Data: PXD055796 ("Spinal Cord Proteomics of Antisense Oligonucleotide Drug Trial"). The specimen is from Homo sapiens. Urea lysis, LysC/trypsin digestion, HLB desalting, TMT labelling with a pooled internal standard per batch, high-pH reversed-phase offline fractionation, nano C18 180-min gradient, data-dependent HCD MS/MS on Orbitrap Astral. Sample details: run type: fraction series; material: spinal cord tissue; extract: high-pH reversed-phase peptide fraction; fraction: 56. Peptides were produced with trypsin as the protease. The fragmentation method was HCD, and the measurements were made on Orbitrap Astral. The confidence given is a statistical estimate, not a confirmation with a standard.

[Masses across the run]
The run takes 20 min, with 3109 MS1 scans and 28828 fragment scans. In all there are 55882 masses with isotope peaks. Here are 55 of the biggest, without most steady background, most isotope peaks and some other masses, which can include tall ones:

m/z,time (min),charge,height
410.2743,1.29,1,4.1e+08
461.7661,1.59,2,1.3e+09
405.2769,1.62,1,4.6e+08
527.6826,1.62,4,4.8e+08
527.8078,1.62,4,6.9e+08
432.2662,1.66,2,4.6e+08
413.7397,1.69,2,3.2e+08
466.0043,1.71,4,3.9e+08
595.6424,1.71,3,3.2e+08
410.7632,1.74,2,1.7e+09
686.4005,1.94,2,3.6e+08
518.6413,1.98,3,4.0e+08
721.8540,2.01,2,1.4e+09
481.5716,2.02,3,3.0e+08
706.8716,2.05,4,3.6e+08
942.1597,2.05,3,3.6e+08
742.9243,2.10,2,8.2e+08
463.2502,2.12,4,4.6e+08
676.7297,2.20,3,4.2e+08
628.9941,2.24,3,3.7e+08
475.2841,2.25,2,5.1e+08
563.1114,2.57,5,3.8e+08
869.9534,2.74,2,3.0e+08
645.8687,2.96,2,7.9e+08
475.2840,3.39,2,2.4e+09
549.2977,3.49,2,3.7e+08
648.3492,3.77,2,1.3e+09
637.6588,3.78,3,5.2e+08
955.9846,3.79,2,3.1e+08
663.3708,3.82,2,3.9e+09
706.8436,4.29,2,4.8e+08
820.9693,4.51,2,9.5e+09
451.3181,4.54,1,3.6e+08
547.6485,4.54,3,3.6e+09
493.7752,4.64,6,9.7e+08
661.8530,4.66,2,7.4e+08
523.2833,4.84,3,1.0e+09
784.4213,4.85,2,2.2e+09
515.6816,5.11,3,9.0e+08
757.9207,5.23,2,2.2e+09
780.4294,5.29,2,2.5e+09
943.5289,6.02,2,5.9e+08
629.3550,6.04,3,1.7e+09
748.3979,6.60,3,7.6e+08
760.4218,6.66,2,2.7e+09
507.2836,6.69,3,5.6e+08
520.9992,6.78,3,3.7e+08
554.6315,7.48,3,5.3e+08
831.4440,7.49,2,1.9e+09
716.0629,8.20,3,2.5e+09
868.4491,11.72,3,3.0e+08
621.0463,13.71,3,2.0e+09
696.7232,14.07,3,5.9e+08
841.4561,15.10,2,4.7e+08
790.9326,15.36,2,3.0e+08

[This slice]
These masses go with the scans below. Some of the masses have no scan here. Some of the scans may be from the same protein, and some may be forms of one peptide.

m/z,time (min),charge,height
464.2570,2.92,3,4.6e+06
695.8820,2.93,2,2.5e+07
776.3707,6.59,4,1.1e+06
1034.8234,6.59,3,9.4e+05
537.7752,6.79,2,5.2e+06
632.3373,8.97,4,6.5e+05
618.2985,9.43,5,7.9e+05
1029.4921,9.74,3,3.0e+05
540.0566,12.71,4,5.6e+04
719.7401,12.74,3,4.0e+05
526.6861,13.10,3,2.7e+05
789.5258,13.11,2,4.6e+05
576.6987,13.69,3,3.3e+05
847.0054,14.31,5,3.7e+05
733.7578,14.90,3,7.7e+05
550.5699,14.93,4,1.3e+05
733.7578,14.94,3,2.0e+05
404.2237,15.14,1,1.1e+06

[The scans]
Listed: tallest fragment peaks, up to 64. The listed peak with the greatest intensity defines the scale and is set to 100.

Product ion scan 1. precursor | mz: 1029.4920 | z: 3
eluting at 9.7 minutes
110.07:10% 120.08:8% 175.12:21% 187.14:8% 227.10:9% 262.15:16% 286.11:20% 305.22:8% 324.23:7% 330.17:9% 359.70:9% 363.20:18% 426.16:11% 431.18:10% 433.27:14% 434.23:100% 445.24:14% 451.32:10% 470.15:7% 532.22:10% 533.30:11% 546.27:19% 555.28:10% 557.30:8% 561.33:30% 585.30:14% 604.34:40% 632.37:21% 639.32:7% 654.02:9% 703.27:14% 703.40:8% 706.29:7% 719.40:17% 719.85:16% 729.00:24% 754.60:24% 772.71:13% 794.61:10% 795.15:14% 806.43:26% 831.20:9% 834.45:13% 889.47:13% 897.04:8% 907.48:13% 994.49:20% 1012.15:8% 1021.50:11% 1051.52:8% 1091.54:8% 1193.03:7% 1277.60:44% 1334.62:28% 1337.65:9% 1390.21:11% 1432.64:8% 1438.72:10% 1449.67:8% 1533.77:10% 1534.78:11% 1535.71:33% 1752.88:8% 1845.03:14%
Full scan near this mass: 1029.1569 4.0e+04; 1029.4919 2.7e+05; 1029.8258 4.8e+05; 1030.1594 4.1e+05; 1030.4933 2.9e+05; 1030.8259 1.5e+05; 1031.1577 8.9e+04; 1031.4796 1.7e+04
Fragment ions: 175.12 [y1 +R], 262.15 [y2 +S], 363.20 [y3 +T], 434.23 [y4 +A], 533.30 [y5 +V], 604.34 [y6 +A], 703.40 [y7 +V], 834.45 [y8 +M], 994.49 [y9 +C[Carbamidomethyl]], 1051.52 [y10 +G], 1277.60 [y12 +PE], 1334.62 [y13 +G], 1535.71 [y15 +SN], 433.27 [b2 +[TMTpro]-GA], 561.33 [b4 +GA], 632.37 [b5 +A], 719.40 [b6 +S], 806.43 [b7 +S], 907.48 [b8 +T], 1337.65 [b12], 1438.72 [b13 +T], 1752.88 [b16 +LSN], 889.47 [b8-H2O], 1091.54 [b10-H2O], 1533.77 [b14-H2O], 227.10 [int PE], 330.17 [int LDT], 431.18 [int DSLD], 1534.78 [b14-H2O iso1]
Matches:
- [TMTpro]-GAGAASSTDSLDTLSNGPEGC[Carbamidomethyl]MVAVATSR: 0.99
Source protein: Neurofilament heavy polypeptide (NEFH, P12036)

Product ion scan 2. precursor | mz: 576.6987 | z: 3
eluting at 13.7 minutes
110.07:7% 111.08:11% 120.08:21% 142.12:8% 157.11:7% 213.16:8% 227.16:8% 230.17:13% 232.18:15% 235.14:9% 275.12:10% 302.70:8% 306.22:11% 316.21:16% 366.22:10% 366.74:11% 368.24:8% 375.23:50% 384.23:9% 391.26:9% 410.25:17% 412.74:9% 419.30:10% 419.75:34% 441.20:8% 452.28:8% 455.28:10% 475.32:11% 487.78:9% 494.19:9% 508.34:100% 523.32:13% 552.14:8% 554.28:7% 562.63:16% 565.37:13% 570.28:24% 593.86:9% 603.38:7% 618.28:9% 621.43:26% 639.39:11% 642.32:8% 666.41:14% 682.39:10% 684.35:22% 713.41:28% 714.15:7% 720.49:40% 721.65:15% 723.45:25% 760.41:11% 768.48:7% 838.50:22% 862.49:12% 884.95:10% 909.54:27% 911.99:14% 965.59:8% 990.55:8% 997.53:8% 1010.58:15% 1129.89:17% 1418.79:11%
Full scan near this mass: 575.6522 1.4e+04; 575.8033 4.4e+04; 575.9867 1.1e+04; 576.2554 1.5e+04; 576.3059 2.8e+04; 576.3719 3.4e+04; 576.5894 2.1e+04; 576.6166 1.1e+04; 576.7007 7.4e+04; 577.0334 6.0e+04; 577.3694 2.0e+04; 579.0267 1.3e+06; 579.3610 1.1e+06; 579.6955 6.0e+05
Fragment ions: 508.34 [y2 +GK[TMTpro]], 621.43 [y3 +L], 720.49 [y4 +V], 565.37 [b2 +[TMTpro]-IF], 666.41 [b3 +T], 838.50 [b5 +TA], 909.54 [b6 +A], 302.70 [y3-NH3++], 120.08 [immonium F]
Matches:
- [TMTpro]-IFTTAAVVLGK[TMTpro]: 0.98
Source protein: Ras-specific guanine nucleotide-releasing factor 2 (RASGRF2, O14827)

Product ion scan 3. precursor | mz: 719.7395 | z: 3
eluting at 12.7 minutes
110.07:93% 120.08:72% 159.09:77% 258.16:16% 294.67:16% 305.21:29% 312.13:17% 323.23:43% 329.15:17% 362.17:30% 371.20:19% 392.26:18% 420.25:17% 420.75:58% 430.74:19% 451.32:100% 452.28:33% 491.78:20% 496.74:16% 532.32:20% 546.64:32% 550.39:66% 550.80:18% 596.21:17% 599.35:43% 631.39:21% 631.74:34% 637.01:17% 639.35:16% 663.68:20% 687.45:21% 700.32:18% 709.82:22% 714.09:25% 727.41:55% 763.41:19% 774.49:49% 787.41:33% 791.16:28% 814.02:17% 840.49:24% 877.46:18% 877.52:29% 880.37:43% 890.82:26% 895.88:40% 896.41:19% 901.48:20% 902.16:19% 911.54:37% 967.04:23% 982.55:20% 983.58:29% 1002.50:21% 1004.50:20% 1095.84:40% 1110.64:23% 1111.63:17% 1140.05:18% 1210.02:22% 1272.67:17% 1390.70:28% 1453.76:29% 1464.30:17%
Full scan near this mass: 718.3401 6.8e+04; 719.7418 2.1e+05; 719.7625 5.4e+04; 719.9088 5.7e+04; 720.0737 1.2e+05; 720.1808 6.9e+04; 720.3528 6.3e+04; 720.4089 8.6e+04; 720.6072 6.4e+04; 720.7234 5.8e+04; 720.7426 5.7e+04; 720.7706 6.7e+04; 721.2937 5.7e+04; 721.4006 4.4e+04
Fragment ions: 451.32 [y1 +K[TMTpro]], 550.39 [y2 +V], 687.45 [y3 +H], 774.49 [y4 +S], 452.28 [b1 +[TMTpro]-F], 599.35 [b2 +F], 727.41 [b3 +Q], 840.49 [b4 +L], 911.54 [b5 +A], 982.55 [b6 +A], 1110.64 [b7 +Q], 1453.76 [b10-NH3], 312.13 [int SSH], 110.07 [immonium H], 120.08 [immonium F], 159.09 [immonium W], 305.21 [whole tag]
Matches:
- [TMTpro]-FFQLAAQWSSHVK[TMTpro]: 0.99
Source protein: Phosphofurin acidic cluster sorting protein 2 (PACS2, Q86VP3)

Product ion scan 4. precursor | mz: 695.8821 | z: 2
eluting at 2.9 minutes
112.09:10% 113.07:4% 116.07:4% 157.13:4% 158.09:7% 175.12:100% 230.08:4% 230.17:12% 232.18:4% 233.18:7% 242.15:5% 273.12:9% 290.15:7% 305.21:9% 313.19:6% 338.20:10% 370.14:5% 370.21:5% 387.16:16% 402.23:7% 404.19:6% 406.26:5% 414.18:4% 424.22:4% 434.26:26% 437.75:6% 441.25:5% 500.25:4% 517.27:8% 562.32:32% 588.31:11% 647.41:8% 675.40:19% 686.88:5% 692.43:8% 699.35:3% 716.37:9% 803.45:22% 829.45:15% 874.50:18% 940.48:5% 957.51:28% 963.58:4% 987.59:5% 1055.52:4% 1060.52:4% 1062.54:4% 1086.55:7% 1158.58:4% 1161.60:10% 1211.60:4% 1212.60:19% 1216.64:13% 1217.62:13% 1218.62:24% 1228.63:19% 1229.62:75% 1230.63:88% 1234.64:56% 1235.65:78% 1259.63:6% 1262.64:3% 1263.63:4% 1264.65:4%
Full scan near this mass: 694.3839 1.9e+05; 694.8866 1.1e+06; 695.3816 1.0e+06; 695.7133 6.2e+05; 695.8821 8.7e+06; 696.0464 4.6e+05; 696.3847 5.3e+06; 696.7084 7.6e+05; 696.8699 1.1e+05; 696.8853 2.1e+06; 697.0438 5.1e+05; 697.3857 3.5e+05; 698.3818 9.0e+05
Fragment ions: 175.12 [y1 +R], 290.15 [y2 +D], 404.19 [y3 +N], 517.27 [y4 +L], 588.31 [y5 +A], 716.37 [y6 +Q], 829.45 [y7 +L], 957.51 [y8 +Q], 434.26 [b1 +[TMTpro]-E], 562.32 [b2 +Q], 675.40 [b3 +L], 803.45 [b4 +Q], 874.50 [b5 +A], 987.59 [b6 +L], 1216.64 [b8 +ND], 158.09 [y1-NH3], 273.12 [y2-NH3], 387.16 [y3-NH3], 500.25 [y4-NH3], 699.35 [y6-NH3], 940.48 [y8-NH3], 406.26 [a1], 647.41 [a3], 686.88 [prec-H2O++], 230.08 [int ND], 242.15 [int QL], 313.19 [int LQA], 370.21 [int QLQ], 441.25 [int QLQA], 112.09 [immonium R-NH3], 305.21 [whole tag]
Matches:
- [TMTpro]-EQLQALNDR: 0.99
Source protein: Neurofilament heavy polypeptide (NEFH, P12036)

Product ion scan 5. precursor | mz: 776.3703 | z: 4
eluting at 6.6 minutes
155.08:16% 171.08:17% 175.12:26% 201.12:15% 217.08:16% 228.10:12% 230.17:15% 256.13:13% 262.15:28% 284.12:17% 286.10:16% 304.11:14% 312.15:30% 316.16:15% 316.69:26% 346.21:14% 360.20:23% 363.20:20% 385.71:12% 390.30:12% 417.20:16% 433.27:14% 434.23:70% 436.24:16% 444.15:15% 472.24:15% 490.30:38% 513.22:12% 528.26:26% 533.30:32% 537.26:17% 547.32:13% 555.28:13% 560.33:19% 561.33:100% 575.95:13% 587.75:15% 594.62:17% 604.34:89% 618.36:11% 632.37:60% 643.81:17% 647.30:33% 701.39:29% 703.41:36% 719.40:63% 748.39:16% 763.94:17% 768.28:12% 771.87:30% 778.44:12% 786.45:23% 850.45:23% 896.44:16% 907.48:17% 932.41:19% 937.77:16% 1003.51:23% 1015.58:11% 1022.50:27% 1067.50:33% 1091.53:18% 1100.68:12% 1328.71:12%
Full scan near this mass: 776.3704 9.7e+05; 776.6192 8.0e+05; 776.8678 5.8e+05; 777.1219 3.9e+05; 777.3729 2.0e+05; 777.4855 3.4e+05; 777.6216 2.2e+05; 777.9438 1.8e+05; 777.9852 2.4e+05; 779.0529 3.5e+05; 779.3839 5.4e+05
Relative to scan 1, this peptide measures about 16.00 Da heavier. Recurring here: that scan's b8, y1, y2, y3, y4, y5, y6 and y7. Shifted by that mass: scan 1's y8 to 850.45, y10 to 1067.50.
Fragment ions: 175.12 [y1 +R], 262.15 [y2 +S], 363.20 [y3 +T], 434.23 [y4 +A], 533.30 [y5 +V], 604.34 [y6 +A], 703.41 [y7 +V], 850.45 [y8 +M[Oxidation]], 1067.50 [y10 +GC[Carbamidomethyl]], 647.30 [y12++ +PE], 433.27 [b2 +[TMTpro]-GA], 490.30 [b3 +G], 561.33 [b4 +A], 632.37 [b5 +A], 719.40 [b6 +S], 907.48 [b8 +ST], 1022.50 [b9 +D], 786.45 [y8-CH4SO], 932.41 [y18-NH3++], 701.39 [b6-H2O], 1091.53 [b10-H2O], 771.87 [prec-H2O++++], 155.08 [int GP], 201.12 [int SL], 217.08 [int TD], 284.12 [int GPE], 286.10 [int STD-H2O], 304.11 [int STD], 417.20 [int TDSL], 444.15 [int PEGC[Carbamidomethyl]]
Matches:
- [TMTpro]-GAGAASSTDSLDTLSNGPEGC[Carbamidomethyl]M[Oxidation]VAVATSR: 0.99
Source protein: Neurofilament heavy polypeptide (NEFH, P12036)

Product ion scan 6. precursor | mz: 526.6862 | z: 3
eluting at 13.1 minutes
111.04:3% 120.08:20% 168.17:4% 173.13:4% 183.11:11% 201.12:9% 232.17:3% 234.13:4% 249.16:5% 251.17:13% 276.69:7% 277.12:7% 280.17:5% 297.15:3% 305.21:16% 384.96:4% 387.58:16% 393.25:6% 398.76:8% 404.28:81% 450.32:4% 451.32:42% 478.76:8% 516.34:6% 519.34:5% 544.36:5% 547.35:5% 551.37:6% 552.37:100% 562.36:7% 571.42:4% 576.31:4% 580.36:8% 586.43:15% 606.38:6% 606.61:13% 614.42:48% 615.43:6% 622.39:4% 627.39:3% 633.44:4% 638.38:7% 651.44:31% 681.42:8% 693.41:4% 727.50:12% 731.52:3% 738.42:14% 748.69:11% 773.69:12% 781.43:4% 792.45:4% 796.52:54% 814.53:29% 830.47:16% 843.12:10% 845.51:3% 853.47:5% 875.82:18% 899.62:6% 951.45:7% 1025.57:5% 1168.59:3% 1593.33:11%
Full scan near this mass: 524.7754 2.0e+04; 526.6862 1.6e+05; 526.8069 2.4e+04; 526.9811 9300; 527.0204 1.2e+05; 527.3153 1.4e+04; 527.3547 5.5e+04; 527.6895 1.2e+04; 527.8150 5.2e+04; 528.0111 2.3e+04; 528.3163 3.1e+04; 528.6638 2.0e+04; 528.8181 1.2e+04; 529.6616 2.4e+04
Fragment ions: 451.32 [y1 +K[TMTpro]], 552.37 [y2 +T], 276.69 [y2++], 651.44 [y3 +V], 404.28 [b1 +[TMTpro]-V], 614.42 [b3 +PL], 727.50 [b4 +I], 814.53 [b5 +S], 796.52 [b5-H2O], 586.43 [a3], 173.13 [int IS-CO], 183.11 [int IS-H2O], 201.12 [int IS], 305.21 [whole tag]
Matches:
- [TMTpro]-VPLISIVTK[TMTpro]: 0.99
Source protein: Cytochrome P450 2U1 (CYP2U1, Q7Z449)

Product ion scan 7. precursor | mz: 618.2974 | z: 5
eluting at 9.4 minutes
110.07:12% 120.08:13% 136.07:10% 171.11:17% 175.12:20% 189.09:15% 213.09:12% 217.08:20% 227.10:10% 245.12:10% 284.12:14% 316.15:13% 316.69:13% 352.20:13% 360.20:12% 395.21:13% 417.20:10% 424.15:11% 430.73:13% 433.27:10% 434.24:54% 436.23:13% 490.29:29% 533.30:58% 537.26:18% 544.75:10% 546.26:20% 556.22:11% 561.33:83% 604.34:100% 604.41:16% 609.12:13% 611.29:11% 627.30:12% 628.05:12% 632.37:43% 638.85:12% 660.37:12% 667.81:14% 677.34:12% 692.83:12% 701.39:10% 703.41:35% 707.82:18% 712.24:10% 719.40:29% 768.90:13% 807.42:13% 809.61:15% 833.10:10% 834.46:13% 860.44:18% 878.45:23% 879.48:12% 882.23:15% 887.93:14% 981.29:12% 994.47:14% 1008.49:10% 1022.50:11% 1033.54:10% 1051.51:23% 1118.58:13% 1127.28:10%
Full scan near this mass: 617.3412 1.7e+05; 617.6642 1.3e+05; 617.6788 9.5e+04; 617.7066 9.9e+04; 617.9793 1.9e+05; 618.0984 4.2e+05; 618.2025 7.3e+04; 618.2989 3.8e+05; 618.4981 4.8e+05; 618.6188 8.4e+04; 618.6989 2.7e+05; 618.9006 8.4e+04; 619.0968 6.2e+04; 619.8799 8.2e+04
Fragment ions: 175.12 [y1 +R], 434.24 [y4 +ATS], 533.30 [y5 +V], 604.34 [y6 +A], 703.41 [y7 +V], 834.46 [y8 +M], 994.47 [y9 +C[Carbamidomethyl]], 1051.51 [y10 +G], 667.81 [y13++ +GPE], 433.27 [b2 +[TMTpro]-GA], 490.29 [b3 +G], 561.33 [b4 +A], 632.37 [b5 +A], 719.40 [b6 +S], 1022.50 [b9 +STD], 245.12 [y2-NH3], 701.39 [b6-H2O], 171.11 [int VA], 189.09 [int ST], 217.08 [int TD], 227.10 [int PE], 284.12 [int GPE], 316.15 [int DSL]
Matches:
- [TMTpro]-GAGAASSTDSLDTLSNGPEGC[Carbamidomethyl]MVAVATSR with an M+1 precursor: 0.80
- [TMTpro]-GAGAASSTDSLDTLSN[Deamidated]GPEGC[Carbamidomethyl]MVAVATSR: 0.20
A deamidated peptide is hard to tell from a heavier isotope of the unmodified one.
Source protein: Neurofilament heavy polypeptide (NEFH, P12036)

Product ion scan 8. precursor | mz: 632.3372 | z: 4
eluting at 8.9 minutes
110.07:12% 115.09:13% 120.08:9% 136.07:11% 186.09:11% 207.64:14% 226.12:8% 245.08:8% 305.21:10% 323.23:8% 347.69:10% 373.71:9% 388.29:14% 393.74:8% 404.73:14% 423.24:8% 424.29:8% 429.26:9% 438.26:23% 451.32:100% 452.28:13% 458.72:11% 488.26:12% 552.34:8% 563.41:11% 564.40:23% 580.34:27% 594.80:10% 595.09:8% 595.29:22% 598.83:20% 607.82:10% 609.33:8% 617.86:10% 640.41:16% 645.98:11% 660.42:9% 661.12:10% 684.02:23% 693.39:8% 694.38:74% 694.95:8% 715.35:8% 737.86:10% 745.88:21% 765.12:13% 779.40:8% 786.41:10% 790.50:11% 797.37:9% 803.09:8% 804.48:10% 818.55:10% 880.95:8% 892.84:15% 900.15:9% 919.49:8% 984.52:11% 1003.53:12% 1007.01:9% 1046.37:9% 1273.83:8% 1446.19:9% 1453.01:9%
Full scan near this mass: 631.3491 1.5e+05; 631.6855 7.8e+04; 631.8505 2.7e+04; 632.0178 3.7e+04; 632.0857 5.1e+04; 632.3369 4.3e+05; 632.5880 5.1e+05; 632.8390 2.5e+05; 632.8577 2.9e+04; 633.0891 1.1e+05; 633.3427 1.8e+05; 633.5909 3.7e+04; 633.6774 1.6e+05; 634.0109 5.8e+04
Fragment ions: 451.32 [y1 +K[TMTpro]], 564.40 [y2 +I], 404.73 [y4++ +DE], 452.28 [b1 +[TMTpro]-F], 580.34 [b2 +Q], 694.38 [b3 +N], 919.49 [b5 +PQ], 424.29 [a1], 552.34 [a2], 120.08 [immonium F], 305.21 [whole tag]
Matches:
- [TMTpro]-FQNPQTEGVNAVEDEIK[TMTpro]: 0.90
Source protein: AP2-associated protein kinase 1 (AAK1, Q2M2I8)

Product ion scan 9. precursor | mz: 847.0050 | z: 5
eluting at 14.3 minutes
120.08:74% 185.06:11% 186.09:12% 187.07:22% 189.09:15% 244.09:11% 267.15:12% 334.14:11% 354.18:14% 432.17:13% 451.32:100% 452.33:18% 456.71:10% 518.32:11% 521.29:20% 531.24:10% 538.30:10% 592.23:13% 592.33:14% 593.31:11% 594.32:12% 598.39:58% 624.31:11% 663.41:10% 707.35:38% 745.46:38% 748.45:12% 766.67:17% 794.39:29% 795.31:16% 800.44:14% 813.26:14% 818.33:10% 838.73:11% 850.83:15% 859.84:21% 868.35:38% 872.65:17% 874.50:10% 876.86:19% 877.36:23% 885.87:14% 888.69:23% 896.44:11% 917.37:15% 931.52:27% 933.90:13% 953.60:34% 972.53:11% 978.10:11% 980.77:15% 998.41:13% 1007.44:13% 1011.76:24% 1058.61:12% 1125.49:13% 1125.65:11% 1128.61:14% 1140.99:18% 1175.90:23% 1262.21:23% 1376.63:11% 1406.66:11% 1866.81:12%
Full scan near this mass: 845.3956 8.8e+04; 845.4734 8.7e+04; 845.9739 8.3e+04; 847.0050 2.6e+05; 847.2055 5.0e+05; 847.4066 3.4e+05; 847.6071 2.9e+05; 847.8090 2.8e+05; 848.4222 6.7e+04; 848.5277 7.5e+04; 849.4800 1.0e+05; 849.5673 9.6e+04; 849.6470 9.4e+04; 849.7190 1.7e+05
Fragment ions: 451.32 [y1 +K[TMTpro]], 598.39 [y2 +F], 745.46 [y3 +F], 874.50 [y4 +E], 931.52 [y5 +G], 521.29 [b2 +[TMTpro]-TD], 592.33 [b3 +A], 707.35 [b4 +D], 794.39 [b5 +S], 1125.49 [b8 +ESD], 244.09 [int GEG], 334.14 [int GEF], 432.17 [int STDQ], 120.08 [immonium F]
Matches:
- [TMTpro]-TDADSESDNSDNNTIFVQGLGEGVSTDQVGEFFK[TMTpro]: 0.90
Source protein: TATA-binding protein-associated factor 2N (TAF15, Q92804)

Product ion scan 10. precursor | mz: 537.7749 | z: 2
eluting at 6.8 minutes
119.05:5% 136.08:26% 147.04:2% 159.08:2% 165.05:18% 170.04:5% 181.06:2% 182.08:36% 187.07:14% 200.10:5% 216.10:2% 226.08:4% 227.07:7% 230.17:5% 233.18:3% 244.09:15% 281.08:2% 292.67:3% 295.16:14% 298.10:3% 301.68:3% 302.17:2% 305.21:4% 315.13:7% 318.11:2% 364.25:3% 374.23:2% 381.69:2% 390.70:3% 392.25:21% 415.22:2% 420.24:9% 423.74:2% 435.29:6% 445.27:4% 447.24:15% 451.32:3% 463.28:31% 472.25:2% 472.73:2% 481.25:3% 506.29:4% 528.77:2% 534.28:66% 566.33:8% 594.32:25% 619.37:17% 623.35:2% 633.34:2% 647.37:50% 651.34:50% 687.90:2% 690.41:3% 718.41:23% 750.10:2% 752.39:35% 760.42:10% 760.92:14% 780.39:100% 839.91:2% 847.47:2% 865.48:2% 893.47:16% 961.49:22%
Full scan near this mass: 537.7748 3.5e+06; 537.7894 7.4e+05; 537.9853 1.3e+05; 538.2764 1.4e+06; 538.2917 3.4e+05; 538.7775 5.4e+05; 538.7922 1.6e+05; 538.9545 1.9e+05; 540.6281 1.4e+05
Fragment ions: 182.08 [y1 +Y], 295.16 [y2 +L], 392.25 [b1 +[TMTpro]-S], 463.28 [b2 +A], 594.32 [b3 +M], 651.34 [b4 +G], 780.39 [b5 +E], 893.47 [b6 +L], 445.27 [b2-H2O], 633.34 [b4-H2O], 364.25 [a1], 435.29 [a2], 566.33 [a3], 623.35 [a4], 752.39 [a5], 865.48 [a6], 528.77 [prec-H2O++], 159.08 [int GE-CO], 187.07 [int GE], 136.08 [immonium Y], 305.21 [whole tag]
Matches:
- [TMTpro]-SAMGELY: 0.99
Source protein: Neurofilament heavy polypeptide (NEFH, P12036)

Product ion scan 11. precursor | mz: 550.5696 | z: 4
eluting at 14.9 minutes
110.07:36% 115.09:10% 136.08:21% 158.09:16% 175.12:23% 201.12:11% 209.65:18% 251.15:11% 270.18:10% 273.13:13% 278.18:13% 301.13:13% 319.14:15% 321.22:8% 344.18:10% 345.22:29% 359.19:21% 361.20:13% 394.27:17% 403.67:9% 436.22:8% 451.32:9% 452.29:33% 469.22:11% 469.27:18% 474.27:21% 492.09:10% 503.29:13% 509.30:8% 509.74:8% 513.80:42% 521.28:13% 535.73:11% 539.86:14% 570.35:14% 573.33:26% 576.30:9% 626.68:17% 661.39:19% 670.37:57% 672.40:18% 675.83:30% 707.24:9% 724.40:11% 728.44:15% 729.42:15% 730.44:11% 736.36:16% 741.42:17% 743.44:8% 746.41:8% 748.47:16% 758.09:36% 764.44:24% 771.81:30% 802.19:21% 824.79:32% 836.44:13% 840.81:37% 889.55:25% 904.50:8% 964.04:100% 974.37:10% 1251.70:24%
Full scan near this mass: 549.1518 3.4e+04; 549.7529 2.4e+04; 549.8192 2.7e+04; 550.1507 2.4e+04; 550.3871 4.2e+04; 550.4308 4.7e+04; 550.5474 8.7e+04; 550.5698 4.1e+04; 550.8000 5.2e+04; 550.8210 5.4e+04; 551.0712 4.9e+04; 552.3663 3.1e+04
Fragment ions: 175.12 [y1 +R], 345.22 [y3 +AV], 474.27 [y4 +E], 573.33 [y5 +V], 672.40 [y6 +V], 743.44 [y7 +A], 889.55 [b5], 513.80 [b6++ +H], 570.35 [b7++ +L], 764.44 [b11++], 158.09 [y1-NH3], 670.37 [b9-H2O++], 270.18 [int VAV], 469.22 [int HLMS], 110.07 [immonium H]
Matches:
- [TMTpro]-IPFVQHLMSVAVVEAVR: 0.99
Source protein: Biotin--protein ligase (HLCS, P50747)

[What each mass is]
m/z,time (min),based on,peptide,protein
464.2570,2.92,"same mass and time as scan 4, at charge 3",[TMTpro]-EQLQALNDR,NEFH
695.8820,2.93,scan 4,[TMTpro]-EQLQALNDR,NEFH
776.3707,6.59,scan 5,[TMTpro]-GAGAASSTDSLDTLSNGPEGC[Carbamidomethyl]M[Oxidation]VAVATSR,NEFH
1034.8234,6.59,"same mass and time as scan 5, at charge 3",[TMTpro]-GAGAASSTDSLDTLSNGPEGC[Carbamidomethyl]M[Oxidation]VAVATSR,NEFH
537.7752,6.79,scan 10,[TMTpro]-SAMGELY,NEFH
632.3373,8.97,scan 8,[TMTpro]-FQNPQTEGVNAVEDEIK[TMTpro],AAK1
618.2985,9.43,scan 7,[TMTpro]-GAGAASSTDSLDTLSNGPEGC[Carbamidomethyl]MVAVATSR with an M+1 precursor (uncertain),NEFH
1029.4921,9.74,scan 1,[TMTpro]-GAGAASSTDSLDTLSNGPEGC[Carbamidomethyl]MVAVATSR,NEFH
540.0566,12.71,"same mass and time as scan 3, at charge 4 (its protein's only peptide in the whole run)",[TMTpro]-FFQLAAQWSSHVK[TMTpro],PACS2 (rests on one peptide)
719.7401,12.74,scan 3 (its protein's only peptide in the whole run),[TMTpro]-FFQLAAQWSSHVK[TMTpro],PACS2 (rests on one peptide)
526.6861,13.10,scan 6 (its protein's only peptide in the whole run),[TMTpro]-VPLISIVTK[TMTpro],CYP2U1 (rests on one peptide)
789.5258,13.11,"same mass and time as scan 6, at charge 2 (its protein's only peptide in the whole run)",[TMTpro]-VPLISIVTK[TMTpro],CYP2U1 (rests on one peptide)
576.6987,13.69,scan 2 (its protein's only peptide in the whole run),[TMTpro]-IFTTAAVVLGK[TMTpro],RASGRF2 (rests on one peptide)
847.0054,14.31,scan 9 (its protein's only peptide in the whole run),[TMTpro]-TDADSESDNSDNNTIFVQGLGEGVSTDQVGEFFK[TMTpro],TAF15 (rests on one peptide)
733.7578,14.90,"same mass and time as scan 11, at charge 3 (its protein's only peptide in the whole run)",[TMTpro]-IPFVQHLMSVAVVEAVR,HLCS (rests on one peptide)
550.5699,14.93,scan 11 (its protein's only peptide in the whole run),[TMTpro]-IPFVQHLMSVAVVEAVR,HLCS (rests on one peptide)
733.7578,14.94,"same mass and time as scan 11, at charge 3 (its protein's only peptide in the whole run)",[TMTpro]-IPFVQHLMSVAVVEAVR,HLCS (rests on one peptide)
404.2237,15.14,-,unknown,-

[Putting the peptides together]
- Scans 1, 4, 5, 7 and 10: 3 peptides of Neurofilament heavy polypeptide (NEFH, P12036). These scans cover residues 67-95, 99-107 and 140-146 of its 1020 residues.